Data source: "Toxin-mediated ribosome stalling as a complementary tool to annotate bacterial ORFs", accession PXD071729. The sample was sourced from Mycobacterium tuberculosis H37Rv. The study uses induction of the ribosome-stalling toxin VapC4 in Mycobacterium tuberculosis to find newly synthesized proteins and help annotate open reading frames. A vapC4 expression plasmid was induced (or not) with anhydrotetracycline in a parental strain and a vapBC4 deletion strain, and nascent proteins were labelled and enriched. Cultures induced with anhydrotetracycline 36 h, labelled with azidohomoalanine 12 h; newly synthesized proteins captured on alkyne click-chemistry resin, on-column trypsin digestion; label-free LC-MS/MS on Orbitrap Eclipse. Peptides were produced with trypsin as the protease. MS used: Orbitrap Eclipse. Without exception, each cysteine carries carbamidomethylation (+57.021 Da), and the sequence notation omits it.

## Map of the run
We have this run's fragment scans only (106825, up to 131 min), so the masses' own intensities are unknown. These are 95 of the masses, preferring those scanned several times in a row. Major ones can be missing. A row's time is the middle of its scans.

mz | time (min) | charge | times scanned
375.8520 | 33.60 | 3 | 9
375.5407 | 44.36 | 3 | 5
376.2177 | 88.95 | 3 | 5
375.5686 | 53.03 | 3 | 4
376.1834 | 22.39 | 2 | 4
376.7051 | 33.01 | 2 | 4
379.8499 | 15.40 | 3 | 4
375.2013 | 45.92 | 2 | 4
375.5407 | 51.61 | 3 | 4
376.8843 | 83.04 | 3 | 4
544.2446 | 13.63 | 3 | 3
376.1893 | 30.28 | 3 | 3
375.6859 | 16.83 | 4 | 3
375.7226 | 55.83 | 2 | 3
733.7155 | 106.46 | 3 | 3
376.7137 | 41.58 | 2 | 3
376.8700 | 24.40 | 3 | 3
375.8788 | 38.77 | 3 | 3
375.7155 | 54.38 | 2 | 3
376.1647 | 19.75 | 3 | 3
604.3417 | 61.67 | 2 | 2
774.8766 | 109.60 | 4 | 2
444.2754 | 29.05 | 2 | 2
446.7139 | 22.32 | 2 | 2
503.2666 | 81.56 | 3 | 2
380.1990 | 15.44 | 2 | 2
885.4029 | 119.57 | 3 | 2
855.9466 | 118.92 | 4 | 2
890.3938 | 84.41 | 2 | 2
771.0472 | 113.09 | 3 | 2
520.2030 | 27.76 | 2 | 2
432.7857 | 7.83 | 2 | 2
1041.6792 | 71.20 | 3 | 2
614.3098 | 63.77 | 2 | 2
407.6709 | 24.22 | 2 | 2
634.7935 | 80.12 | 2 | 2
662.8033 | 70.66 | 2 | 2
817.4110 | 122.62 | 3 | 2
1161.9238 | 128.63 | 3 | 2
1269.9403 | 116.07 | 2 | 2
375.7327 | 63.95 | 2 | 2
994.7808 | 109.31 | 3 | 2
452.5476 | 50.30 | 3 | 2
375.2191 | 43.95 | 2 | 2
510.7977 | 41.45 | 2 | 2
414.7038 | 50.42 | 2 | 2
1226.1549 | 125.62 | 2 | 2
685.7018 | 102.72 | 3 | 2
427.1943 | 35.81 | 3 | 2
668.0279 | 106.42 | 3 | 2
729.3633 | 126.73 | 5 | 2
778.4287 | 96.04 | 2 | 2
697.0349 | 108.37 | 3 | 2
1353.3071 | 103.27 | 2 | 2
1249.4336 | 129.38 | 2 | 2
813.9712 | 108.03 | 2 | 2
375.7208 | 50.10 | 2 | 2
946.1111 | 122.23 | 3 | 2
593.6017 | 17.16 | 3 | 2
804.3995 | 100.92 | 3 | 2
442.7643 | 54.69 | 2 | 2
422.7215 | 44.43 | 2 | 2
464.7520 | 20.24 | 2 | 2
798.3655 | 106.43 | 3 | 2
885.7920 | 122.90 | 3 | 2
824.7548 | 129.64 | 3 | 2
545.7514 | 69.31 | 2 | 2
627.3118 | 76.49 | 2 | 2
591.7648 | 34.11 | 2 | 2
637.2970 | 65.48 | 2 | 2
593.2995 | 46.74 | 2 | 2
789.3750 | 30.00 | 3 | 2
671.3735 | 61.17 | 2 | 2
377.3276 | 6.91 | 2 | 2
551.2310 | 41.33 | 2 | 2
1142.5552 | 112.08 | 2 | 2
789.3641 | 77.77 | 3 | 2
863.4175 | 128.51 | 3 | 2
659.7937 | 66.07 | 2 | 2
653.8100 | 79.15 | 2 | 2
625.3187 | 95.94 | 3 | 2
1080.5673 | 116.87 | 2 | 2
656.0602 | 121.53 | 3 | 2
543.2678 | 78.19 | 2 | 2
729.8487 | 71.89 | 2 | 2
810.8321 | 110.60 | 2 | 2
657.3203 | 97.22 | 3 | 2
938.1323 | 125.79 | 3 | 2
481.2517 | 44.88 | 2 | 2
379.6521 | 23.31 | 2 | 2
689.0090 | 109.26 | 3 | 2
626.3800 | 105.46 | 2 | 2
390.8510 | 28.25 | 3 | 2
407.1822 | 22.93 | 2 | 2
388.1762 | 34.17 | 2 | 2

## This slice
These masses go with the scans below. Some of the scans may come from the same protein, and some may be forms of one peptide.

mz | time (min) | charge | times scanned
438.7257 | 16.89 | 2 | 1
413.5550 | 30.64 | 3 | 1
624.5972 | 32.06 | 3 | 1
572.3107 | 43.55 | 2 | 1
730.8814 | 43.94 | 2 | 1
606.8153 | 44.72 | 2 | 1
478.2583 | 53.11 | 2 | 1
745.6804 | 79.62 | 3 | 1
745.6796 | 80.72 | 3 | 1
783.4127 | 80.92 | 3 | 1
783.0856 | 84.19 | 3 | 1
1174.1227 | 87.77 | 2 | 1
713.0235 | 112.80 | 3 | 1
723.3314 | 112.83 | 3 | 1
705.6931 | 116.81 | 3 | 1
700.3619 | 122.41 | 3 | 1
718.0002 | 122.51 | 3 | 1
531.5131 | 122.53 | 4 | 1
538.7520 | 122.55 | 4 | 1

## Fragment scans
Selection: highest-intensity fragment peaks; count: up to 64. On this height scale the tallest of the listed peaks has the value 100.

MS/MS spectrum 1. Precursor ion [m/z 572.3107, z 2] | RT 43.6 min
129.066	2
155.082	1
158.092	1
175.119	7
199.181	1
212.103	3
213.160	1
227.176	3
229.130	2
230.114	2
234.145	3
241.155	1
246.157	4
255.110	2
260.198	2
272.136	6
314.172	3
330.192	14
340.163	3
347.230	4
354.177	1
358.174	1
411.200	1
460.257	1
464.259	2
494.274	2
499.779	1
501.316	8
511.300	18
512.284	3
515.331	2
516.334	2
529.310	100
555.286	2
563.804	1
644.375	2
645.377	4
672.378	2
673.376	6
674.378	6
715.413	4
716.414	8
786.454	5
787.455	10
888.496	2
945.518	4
Proposed peptides: not identified

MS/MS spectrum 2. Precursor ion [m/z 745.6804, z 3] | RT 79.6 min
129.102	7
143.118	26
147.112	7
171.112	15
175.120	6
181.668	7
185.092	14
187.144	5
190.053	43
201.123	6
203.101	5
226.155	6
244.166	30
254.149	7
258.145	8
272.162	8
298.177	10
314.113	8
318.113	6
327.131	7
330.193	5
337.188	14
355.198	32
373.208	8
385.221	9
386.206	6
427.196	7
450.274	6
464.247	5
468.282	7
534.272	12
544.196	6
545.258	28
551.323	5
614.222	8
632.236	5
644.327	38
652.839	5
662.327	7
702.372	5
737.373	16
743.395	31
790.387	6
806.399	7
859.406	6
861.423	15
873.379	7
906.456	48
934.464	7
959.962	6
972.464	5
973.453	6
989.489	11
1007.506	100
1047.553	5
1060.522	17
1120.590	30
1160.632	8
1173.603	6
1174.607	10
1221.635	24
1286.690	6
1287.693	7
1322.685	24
Proposed peptides:
* (ac)-M(ox)QPGGDM(ox)SALLAQAQQMQQK (0.99)
Source protein: Nucleoid-associated protein Rv3716c (Rv3716c, P9WNR9)
Identified fragments:
ion	m/z
y1	147.112
y4	534.272
y5	662.327
y6	790.387
y7	861.423
y8	989.489
y9	1060.522
y10	1173.603
y11	1286.690
b1	190.053
b2	318.113
y1-H2O	129.102
y2-NH3	258.145
y3-H2O	385.221
y3-NH3	386.206
y8-NH3	972.464
y11 13C	1287.693

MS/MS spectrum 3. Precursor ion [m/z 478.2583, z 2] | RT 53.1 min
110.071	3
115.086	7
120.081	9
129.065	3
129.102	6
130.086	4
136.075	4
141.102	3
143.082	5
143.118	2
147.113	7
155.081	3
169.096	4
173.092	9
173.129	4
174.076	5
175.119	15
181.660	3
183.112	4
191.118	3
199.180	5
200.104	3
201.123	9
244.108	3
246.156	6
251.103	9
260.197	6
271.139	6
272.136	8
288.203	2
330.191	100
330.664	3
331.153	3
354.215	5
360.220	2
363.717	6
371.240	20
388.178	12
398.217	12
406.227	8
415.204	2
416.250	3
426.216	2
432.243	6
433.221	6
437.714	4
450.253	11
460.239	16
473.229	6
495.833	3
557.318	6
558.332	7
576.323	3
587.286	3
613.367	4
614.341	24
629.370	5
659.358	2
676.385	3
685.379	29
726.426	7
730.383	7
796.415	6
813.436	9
Proposed peptides:
* AAQAGWPVR (0.99)
Source protein: glycine oxidase (thiO, P96261)
Identified fragments:
ion	m/z
y1	175.119
y3	371.240
y4	557.318
y5	614.341
y6	685.379
y7	813.436
b2	143.082
b3	271.139
y3-NH3	354.215
y7-NH3	796.415
a2	115.086

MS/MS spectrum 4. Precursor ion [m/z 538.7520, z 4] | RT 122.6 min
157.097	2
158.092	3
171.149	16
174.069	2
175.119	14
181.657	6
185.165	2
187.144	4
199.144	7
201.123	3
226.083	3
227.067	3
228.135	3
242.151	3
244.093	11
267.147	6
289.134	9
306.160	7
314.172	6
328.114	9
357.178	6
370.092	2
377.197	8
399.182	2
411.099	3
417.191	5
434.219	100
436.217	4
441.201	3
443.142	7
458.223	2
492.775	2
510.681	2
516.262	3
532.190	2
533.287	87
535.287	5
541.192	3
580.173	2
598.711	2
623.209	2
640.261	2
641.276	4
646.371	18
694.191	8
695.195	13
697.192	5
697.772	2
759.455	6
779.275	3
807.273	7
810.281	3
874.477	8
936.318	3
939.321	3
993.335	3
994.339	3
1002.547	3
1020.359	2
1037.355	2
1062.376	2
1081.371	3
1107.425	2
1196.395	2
Proposed peptides:
* VVDPDDIETLQDLIVGAMR and an iron(III) ion in place of three protons (+52.911 Da), position not fixed by the fragments (0.90)
Source protein: Nucleoid-associated protein Rv3716c (Rv3716c, P9WNR9)
Identified fragments:
ion	m/z
y1	175.119
y2	306.160
y3	377.197
y4	434.219
y5	533.287
y5 2+	267.147
y6	646.371
y7	759.455
y8	874.477
y9	1002.547
b2	199.144
b3	314.172
b6	694.191
b7	807.273
b8	936.318
b9	1037.355
y1-NH3	158.092
y2-NH3	289.134
y4-NH3	417.191
y5-NH3	516.262
a2	171.149
a7	779.275
internal VG	157.097
internal VGA	228.135
internal LQ	242.151
internal QD	244.093
internal LQD	357.178
internal TLQD	458.223

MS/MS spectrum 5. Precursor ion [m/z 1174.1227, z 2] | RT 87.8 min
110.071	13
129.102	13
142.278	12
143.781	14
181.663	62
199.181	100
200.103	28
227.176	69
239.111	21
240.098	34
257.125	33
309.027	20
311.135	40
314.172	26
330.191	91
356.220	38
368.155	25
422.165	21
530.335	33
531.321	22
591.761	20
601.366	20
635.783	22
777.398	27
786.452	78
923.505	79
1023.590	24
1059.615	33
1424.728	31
Proposed peptides:
* LLEAQQQLANSEVHGQAGGGLVK (0.90)
Source protein: Nucleoid-associated protein Rv3716c (Rv3716c, P9WNR9)
Identified fragments:
ion	m/z
y6	530.335
y7	601.366
y9	786.452
y10	923.505
b2	227.176
b3	356.220
b13	1424.728
y1-H2O	129.102
a2	199.181
internal AQ	200.103
internal QQ	257.125
internal LEA	314.172
H immonium	110.071

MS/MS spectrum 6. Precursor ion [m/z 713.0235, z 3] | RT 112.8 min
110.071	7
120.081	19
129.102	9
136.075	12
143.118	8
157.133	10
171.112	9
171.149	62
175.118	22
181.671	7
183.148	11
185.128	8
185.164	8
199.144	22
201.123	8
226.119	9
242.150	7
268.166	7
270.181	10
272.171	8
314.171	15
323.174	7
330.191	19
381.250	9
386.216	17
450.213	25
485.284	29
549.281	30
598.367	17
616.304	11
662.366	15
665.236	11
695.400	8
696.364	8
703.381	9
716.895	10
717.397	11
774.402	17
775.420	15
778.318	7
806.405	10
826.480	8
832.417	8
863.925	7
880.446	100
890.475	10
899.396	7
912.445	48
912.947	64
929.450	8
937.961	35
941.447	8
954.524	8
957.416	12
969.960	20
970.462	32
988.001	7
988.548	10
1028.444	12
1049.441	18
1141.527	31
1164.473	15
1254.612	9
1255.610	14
Against scan 4, the neutral mass is about 14.93 Da lighter. The peaks in common include scan 4's b2, b3 and y1.
Proposed peptides:
* VVDPDDIETLQDLIVGAM(ox)R, carrying a sodium ion in place of a proton (+21.982 Da) at an undetermined site (0.90)
Source protein: Nucleoid-associated protein Rv3716c (Rv3716c, P9WNR9)
Identified fragments:
ion	m/z
y1	175.118
y4	450.213
y5	549.281
y6	662.366
y14 2+	806.405
y15 2+	863.925
y17 2+	969.960
b2	199.144
b3	314.171
y4-CH4SO	386.216
y5-CH4SO	485.284
y6-CH4SO	598.367
y6-NH3 2+	323.174
y14-CH4SO 2+	774.402
y17-CH4SO 2+	937.961
a2	171.149
internal IVG	270.181
y17 2+ 13C	970.462

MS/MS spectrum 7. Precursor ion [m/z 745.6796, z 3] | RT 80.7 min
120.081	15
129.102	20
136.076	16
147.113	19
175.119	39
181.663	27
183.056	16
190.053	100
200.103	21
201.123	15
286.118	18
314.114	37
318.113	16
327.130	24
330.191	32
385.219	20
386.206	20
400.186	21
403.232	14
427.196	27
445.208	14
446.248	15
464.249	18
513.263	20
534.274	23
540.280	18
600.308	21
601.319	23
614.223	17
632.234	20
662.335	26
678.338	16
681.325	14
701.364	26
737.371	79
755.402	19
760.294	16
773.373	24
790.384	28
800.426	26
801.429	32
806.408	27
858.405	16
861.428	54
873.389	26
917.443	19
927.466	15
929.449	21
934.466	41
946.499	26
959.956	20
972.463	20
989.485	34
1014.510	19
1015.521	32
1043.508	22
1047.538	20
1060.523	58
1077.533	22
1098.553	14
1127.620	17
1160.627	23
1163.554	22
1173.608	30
Same precursor as scan 2. Recurring here: scan 2's y1, y4, y5, y6, y7, y8, y9 and y10.
Proposed peptides:
* (ac)-M(ox)QPGGDM(ox)SALLAQAQQMQQK (0.99)
Source protein: Nucleoid-associated protein Rv3716c (Rv3716c, P9WNR9)
Identified fragments:
ion	m/z
y1	147.113
y3	403.232
y4	534.274
y5	662.335
y6	790.384
y7	861.428
y8	989.485
y9	1060.523
y10	1173.608
b1	190.053
b2	318.113
y1-H2O	129.102
y3-H2O	385.219
y3-NH3	386.206
y6-NH3	773.373
y8-NH3	972.463
y9-NH3	1043.508
internal PGGD	327.130

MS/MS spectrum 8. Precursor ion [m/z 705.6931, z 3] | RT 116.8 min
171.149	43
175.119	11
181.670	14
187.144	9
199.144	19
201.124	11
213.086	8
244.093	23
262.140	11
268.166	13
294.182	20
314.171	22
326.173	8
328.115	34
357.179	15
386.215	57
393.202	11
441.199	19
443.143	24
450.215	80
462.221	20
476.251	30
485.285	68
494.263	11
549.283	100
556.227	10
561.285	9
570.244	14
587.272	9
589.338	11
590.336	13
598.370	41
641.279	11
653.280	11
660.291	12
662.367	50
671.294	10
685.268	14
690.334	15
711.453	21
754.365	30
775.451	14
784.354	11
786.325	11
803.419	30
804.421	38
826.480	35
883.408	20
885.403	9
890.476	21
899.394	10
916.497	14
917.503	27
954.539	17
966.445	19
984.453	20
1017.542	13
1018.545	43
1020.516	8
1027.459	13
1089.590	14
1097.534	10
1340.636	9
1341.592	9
Relative to scan 6, the neutral mass is about 21.99 Da lighter. Recurring here: that scan's b2, b3, y1, y4, y5 and y6.
Proposed peptides:
* VVDPDDIETLQDLIVGAM(ox)R (0.99)
Source protein: Nucleoid-associated protein Rv3716c (Rv3716c, P9WNR9)
Identified fragments:
ion	m/z
y1	175.119
y4	450.215
y5	549.283
y6	662.367
y7	775.451
y8	890.476
y9	1018.545
b2	199.144
b3	314.171
b6	641.279
b7	754.365
b8	883.408
b9	984.453
b10	1097.534
b12	1340.636
y4-CH4SO	386.215
y5-CH4SO	485.285
y6-CH4SO	598.370
y7-CH4SO	711.453
y8-CH4SO	826.480
y9-CH4SO	954.539
b9-H2O	966.445
a2	171.149
internal DPD	328.115
internal LQD	357.179
internal PDDI	441.199
internal DPDD	443.143
internal PDDIE	570.244
internal PDDIET	671.294

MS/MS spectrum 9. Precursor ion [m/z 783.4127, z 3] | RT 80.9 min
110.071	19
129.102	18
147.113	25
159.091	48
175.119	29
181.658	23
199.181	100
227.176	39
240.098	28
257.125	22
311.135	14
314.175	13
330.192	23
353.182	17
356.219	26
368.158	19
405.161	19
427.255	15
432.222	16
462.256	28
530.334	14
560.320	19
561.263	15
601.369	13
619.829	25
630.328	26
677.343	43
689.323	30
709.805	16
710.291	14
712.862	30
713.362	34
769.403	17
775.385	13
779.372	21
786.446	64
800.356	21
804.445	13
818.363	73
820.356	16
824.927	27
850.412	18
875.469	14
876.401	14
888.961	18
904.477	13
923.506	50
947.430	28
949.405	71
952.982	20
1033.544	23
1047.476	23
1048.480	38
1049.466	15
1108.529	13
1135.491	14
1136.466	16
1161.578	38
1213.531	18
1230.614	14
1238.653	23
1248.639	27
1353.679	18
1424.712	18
Compared with scan 5, this peptide measures about 0.99 Da heavier. The peaks in common include scan 5's b2, b3, y6, y7, y9 and y10.
Proposed peptides:
* LLEAQQQLAN(deam)SEVHGQAGGGLVK (0.99)
Source protein: Nucleoid-associated protein Rv3716c (Rv3716c, P9WNR9)
Identified fragments:
ion	m/z
y1	147.113
y6	530.334
y7	601.369
y9	786.446
y10	923.506
y10 2+	462.256
y13	1238.653
y13 2+	619.829
y14	1353.679
y14 2+	677.343
y15	1424.712
y15 2+	712.862
y16 2+	769.403
b2	227.176
b3	356.219
b4	427.255
y1-H2O	129.102
y17-NH3 2+	824.927
y19-NH3 2+	952.982
a2	199.181
internal GQA	257.125
H immonium	110.071
y15 2+ 13C	713.362

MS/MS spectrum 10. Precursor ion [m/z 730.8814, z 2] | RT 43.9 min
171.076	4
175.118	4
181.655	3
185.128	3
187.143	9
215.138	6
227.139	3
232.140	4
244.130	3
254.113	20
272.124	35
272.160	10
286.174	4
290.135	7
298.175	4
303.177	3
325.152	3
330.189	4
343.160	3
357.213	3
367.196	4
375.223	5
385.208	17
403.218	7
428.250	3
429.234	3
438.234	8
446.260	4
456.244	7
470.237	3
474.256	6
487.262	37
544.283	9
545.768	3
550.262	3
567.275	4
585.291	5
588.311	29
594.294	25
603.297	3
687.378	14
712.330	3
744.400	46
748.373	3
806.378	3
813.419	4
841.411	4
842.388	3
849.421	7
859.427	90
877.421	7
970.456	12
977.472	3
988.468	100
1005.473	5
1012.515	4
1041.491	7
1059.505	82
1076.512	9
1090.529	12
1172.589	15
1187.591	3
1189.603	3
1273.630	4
Proposed peptides:
* SALLAQAQQM(ox)QQK (0.99)
Source protein: Nucleoid-associated protein Rv3716c (Rv3716c, P9WNR9)
Identified fragments:
ion	m/z
y4	550.262
y6	806.378
y7	877.421
y8	1005.473
y9	1076.512
y10	1189.603
b3	272.160
y7-CH4SO	813.419
y9-CH4SO	1012.515
b10-NH3	1041.491
Apparently also in the isolation window: STTLAENGVTPSAGR [z=2] - y1 175.118, y2 232.140, b3 290.135, y3 303.177, b4 403.218, b5 474.256, y5 487.262, y6 588.311, b6 603.297, y7 687.378, y8 744.400

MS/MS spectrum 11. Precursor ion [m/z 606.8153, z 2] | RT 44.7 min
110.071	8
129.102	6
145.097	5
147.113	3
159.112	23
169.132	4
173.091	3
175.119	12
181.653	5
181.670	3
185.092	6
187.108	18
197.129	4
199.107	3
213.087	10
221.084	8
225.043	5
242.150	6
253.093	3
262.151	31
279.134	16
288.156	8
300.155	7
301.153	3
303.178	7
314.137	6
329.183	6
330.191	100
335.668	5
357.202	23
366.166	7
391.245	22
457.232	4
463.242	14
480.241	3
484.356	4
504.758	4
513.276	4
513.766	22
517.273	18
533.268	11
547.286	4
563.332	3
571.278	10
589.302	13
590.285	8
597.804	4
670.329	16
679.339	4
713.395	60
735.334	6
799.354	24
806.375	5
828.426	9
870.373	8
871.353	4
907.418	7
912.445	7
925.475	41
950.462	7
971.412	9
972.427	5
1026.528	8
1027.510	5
Proposed peptides:
* SVTPDPVSGTPR (0.99)
Source protein: Uncharacterized protein (Rv3897c, O07036)
Identified fragments:
ion	m/z
y1	175.119
y5	517.273
y7	713.395
y7 2+	357.202
y8	828.426
y9	925.475
y9 2+	463.242
y10	1026.528
y10 2+	513.766
b2	187.108
b3	288.156
y10-H2O 2+	504.758
a2	159.112
precursor-H2O 2+	597.804
internal TPD	314.137

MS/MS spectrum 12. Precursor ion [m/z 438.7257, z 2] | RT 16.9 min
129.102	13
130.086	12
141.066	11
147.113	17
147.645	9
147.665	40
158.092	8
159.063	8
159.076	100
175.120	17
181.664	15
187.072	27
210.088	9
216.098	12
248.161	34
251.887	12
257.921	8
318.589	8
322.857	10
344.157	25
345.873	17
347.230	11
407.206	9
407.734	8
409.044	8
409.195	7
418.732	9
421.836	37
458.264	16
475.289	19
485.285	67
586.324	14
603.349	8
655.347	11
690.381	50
Proposed peptides:
* DASQQVTK (0.99)
Source protein: Nucleoid-associated protein Rv3716c (Rv3716c, P9WNR9)
Identified fragments:
ion	m/z
y1	147.113
y2	248.161
y3	347.230
y4	475.289
y5	603.349
y6	690.381
b2	187.072
y1-H2O	129.102
y1-NH3	130.086
y4-NH3	458.264
y5-NH3	586.324
a2	159.076
internal SQ	216.098
internal SQQ	344.157

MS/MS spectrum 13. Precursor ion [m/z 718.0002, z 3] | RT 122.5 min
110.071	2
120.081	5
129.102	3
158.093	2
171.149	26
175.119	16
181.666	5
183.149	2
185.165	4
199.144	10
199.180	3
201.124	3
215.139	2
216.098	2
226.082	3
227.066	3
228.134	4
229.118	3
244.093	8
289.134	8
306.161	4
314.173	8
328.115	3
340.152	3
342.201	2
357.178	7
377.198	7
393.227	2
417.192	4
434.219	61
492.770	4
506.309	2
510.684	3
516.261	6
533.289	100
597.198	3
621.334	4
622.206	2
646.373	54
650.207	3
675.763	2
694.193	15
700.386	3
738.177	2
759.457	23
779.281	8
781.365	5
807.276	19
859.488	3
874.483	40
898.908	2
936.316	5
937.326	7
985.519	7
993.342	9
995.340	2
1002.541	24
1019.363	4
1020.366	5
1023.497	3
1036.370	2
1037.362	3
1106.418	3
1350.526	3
The same neutral mass as scan 4, at another charge and at about the same time. The peaks in common include scan 4's y2, y3, y4, y5, y6, y7, y8 and y9.
Proposed peptides:
* VVDPDDIETLQDLIVGAMR with an iron(III) ion in place of three protons (+52.911 Da) (unlocalised) (0.90)
Source protein: Nucleoid-associated protein Rv3716c (Rv3716c, P9WNR9)
Identified fragments:
ion	m/z
y1	175.119
y2	306.161
y3	377.198
y4	434.219
y5	533.289
y6	646.373
y7	759.457
y8	874.483
y9	1002.541
b2	199.144
b3	314.173
b6	694.193
b7	807.276
b8	936.316
b9	1037.362
y1-NH3	158.093
y2-NH3	289.134
y4-NH3	417.192
y5-NH3	516.261
y9-NH3	985.519
y9-H2O 2+	492.770
b9-H2O	1019.363
a2	171.149
a7	779.281
internal DI-CO	201.124
internal TL	215.139
internal QD-CO	216.098
internal VGA	228.134
internal DI	229.118
internal QD	244.093
internal DLI	342.201
internal LQD	357.178
b9-H2O 13C	1020.366

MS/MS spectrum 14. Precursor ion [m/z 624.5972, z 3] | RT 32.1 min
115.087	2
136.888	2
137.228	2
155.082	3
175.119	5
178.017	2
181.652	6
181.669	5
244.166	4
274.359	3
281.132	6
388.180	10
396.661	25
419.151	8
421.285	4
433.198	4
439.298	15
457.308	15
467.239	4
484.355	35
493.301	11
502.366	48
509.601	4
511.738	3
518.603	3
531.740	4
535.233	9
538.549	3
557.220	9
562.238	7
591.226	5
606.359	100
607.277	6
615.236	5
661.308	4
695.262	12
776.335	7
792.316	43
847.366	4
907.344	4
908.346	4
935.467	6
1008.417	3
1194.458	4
Proposed peptides:
* QAGGHQVDATDPCCAER (0.90)
Source protein: Uncharacterized protein (Rv3897c, O07036)
Identified fragments:
ion	m/z
y1	175.119
y4	535.233
y5	695.262
y6	792.316
y6 2+	396.661
y7	907.344
y10	1194.458
b5-H2O	433.198
b6-NH3	562.238
b6-H2O 2+	281.132
b7-NH3	661.308
b8-NH3	776.335
b8-H2O 2+	388.180
b9-NH3	847.366
b11-H2O 2+	531.740
y7 13C	908.346

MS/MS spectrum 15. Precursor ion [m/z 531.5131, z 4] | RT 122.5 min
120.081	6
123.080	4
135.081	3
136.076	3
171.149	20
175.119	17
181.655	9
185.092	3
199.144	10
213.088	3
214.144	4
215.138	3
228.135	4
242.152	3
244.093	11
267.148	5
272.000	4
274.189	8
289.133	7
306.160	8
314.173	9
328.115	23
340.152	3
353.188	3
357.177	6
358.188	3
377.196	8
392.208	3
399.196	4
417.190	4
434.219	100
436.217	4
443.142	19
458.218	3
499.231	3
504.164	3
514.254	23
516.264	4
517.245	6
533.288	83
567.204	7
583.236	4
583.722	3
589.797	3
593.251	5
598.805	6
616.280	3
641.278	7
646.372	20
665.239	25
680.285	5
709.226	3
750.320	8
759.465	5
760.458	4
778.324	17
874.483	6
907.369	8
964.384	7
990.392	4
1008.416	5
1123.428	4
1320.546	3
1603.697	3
Against scan 8, the neutral mass is about 7.97 Da heavier. Recurring here: that scan's b2, b3 and y1.
Proposed peptides:
* VVDPDDIETLQDLIVGAMR, carrying an aluminium ion in place of three protons (+23.958 Da) at an undetermined site (0.90)
Source protein: Nucleoid-associated protein Rv3716c (Rv3716c, P9WNR9)
Identified fragments:
ion	m/z
y1	175.119
y2	306.160
y3	377.196
y4	434.219
y5	533.288
y5 2+	267.148
y6	646.372
y7	759.465
y8	874.483
b2	199.144
b3	314.173
b6	665.239
b7	778.324
b8	907.369
b9	1008.416
y2-NH3	289.133
y4-NH3	417.190
y5-NH3	516.264
b9-H2O	990.392
a2	171.149
internal DP-CO	185.092
internal DP	213.088
internal TL	215.138
internal VGA	228.135
internal LQ	242.152
internal QD	244.093
internal LQD	357.177

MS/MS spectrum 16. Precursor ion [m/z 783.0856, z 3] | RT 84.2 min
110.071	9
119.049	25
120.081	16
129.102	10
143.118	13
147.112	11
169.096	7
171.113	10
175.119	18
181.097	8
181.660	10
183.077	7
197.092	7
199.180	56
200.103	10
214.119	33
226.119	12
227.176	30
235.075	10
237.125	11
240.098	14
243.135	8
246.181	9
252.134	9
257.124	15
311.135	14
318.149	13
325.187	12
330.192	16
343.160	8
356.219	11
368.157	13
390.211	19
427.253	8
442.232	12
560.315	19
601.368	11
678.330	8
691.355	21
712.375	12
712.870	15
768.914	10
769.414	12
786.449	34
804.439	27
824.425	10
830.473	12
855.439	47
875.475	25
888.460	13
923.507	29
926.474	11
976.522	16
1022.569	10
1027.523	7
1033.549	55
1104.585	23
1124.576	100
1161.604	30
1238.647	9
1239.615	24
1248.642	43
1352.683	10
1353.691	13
Same neutral mass as scan 5, at another charge, but 4 min earlier. Shared peaks include scan 5's b2, b3, y7, y9 and y10.
Proposed peptides:
* LLEAQQQLANSEVHGQAGGGLVK (0.99)
Source protein: Nucleoid-associated protein Rv3716c (Rv3716c, P9WNR9)
Identified fragments:
ion	m/z
y1	147.112
y2	246.181
y7	601.368
y9	786.449
y10	923.507
y11	1022.569
y13	1238.647
y14	1352.683
y15 2+	712.375
y16 2+	768.914
b2	227.176
b3	356.219
b4	427.253
y1-H2O	129.102
y9-NH3	769.414
y17-NH3 2+	824.425
y18-NH3 2+	888.460
a2	199.180
internal GQA	257.124
internal LEAQ	442.232
H immonium	110.071
y14 13C	1353.691

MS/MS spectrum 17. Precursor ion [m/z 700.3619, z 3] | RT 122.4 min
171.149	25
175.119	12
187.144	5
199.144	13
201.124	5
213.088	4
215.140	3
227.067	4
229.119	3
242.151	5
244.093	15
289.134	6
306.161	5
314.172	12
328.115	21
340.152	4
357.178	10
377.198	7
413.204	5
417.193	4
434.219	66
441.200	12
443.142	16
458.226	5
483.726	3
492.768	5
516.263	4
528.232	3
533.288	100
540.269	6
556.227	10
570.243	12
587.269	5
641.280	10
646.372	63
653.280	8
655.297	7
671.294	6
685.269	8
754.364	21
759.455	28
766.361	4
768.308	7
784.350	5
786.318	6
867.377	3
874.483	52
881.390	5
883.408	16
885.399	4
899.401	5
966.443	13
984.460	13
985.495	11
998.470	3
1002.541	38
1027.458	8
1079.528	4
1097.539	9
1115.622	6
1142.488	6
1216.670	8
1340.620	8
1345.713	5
Compared with scan 8, the neutral mass is about 15.99 Da lighter. The peaks in common include that scan's b3, b6, b7, b8, b9, b10, b12 and y1. Moved by the same mass: that scan's y4 to 434.219, y5 to 533.288, y6 to 646.372, y7 to 759.455, y8 to 874.483.
Proposed peptides:
* VVDPDDIETLQDLIVGAMR (0.99)
Source protein: Nucleoid-associated protein Rv3716c (Rv3716c, P9WNR9)
Identified fragments:
ion	m/z
y1	175.119
y2	306.161
y3	377.198
y4	434.219
y5	533.288
y6	646.372
y7	759.455
y8	874.483
y9	1002.541
y10	1115.622
y11	1216.670
y12	1345.713
b2	199.144
b3	314.172
b6	641.280
b7	754.364
b8	883.408
b9	984.460
b10	1097.539
b12	1340.620
y2-NH3	289.134
y4-NH3	417.193
y5-NH3	516.263
y9-H2O 2+	492.768
b9-H2O	966.443
b10-H2O	1079.528
a2	171.149
internal TL-CO	187.144
internal DI-CO	201.124
internal DP	213.088
internal TL	215.140
internal DI	229.119
internal LQ	242.151
internal QD	244.093
internal DPD	328.115
internal LQD	357.178
internal PDDI	441.200
internal DPDD	443.142
internal TLQD	458.226
internal PDDIE	570.243
internal PDDIET	671.294

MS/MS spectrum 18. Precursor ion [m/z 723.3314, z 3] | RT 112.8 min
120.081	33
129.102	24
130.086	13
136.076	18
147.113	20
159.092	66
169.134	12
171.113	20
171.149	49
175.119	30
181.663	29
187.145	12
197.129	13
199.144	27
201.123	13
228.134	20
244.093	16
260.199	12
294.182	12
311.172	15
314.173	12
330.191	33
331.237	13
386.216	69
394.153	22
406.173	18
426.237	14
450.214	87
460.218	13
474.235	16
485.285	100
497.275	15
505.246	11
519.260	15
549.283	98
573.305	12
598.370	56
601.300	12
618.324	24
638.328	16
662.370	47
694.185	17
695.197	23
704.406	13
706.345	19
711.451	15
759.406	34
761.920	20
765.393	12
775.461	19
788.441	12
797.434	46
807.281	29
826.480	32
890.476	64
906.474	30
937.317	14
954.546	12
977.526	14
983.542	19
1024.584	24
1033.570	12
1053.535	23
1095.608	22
Compared with scan 4, this peptide measures about 15.99 Da heavier. The peaks in common include scan 4's b2, b3, b6, b7 and y1. Moved by the same mass: scan 4's y4 to 450.214, y5 to 549.283, y6 to 662.370, y7 to 775.461, y8 to 890.476.
Proposed peptides:
* VVDPDDIETLQDLIVGAM(ox)R, carrying an iron(III) ion in place of three protons (+52.911 Da) at an undetermined site (0.90)
Source protein: Nucleoid-associated protein Rv3716c (Rv3716c, P9WNR9)
Identified fragments:
ion	m/z
y1	175.119
y4	450.214
y5	549.283
y6	662.370
y7	775.461
y8	890.476
b2	199.144
b3	314.173
b6	694.185
b7	807.281
y4-CH4SO	386.216
y5-CH4SO	485.285
y6-CH4SO	598.370
y7-CH4SO	711.451
y8-CH4SO	826.480
y9-CH4SO	954.546
a2	171.149
internal VGA	228.134

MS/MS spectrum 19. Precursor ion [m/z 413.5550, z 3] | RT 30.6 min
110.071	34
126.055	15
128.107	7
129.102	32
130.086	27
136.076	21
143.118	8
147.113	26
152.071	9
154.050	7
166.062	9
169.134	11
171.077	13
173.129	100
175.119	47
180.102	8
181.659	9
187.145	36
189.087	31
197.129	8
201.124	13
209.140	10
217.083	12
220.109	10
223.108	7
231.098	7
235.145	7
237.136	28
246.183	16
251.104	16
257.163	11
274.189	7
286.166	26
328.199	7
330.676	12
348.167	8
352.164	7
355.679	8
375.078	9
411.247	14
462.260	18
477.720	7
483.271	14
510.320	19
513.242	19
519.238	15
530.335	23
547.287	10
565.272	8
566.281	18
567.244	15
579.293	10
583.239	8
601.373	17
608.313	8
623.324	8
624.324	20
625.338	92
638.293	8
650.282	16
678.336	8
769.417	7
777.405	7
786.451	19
Relative to scan 5, this peptide measures about 1108.59 Da lighter. Shared peaks include that scan's y6, y7 and y9.
Proposed peptides:
* SEVHGQAGGGLVK (0.99)
Source protein: Nucleoid-associated protein Rv3716c (Rv3716c, P9WNR9)
Identified fragments:
ion	m/z
y1	147.113
y2	246.183
y6	530.335
y7	601.373
y9	786.451
y10 2+	462.260
b2	217.083
b6	638.293
y1-H2O	129.102
y1-NH3	130.086
y9-NH3	769.417
a2	189.087
H immonium	110.071

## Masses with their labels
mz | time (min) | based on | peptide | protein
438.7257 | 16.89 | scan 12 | DASQQVTK | Rv3716c
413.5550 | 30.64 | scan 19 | SEVHGQAGGGLVK | Rv3716c
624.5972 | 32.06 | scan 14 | QAGGHQVDATDPCCAER | Uncharacterized protein (O07036)
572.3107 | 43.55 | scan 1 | unknown | -
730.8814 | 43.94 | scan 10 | SALLAQAQQM(ox)QQK | Rv3716c
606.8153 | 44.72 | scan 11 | SVTPDPVSGTPR | Uncharacterized protein (O07036)
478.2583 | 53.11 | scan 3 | AAQAGWPVR | thiO
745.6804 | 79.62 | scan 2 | (ac)-M(ox)QPGGDM(ox)SALLAQAQQMQQK | Rv3716c
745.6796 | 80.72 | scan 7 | (ac)-M(ox)QPGGDM(ox)SALLAQAQQMQQK | Rv3716c
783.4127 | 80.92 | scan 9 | LLEAQQQLAN(deam)SEVHGQAGGGLVK | Rv3716c
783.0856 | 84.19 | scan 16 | LLEAQQQLANSEVHGQAGGGLVK | Rv3716c
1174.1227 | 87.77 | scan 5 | LLEAQQQLANSEVHGQAGGGLVK | Rv3716c
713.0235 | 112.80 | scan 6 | VVDPDDIETLQDLIVGAM(ox)R plus a sodium ion in place of a proton (+21.982 Da), site not determined | Rv3716c
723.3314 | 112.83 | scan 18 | VVDPDDIETLQDLIVGAM(ox)R plus an iron(III) ion in place of three protons (+52.911 Da), site not determined | Rv3716c
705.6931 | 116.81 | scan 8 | VVDPDDIETLQDLIVGAM(ox)R | Rv3716c
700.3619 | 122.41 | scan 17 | VVDPDDIETLQDLIVGAMR | Rv3716c
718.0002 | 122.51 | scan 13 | VVDPDDIETLQDLIVGAMR with an iron(III) ion in place of three protons (+52.911 Da); the site is not settled | Rv3716c
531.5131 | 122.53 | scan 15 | VVDPDDIETLQDLIVGAMR with an aluminium ion in place of three protons (+23.958 Da) (unlocalised) | Rv3716c
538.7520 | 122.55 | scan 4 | VVDPDDIETLQDLIVGAMR + an iron(III) ion in place of three protons (+52.911 Da) (site open) | Rv3716c

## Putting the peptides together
- Scans 2, 4, 5, 6, 7, 8, 9, 10, 12, 13, 15, 16, 17, 18 and 19: 6 peptides of Nucleoid-associated protein Rv3716c (Rv3716c, P9WNR9). These scans cover residues 1-43 and 61-87 of its 133 residues.
- Scans 11 and 14: 2 peptides of Uncharacterized protein (Rv3897c, O07036). These scans cover residues 118-129 and 191-207 of its 210 residues.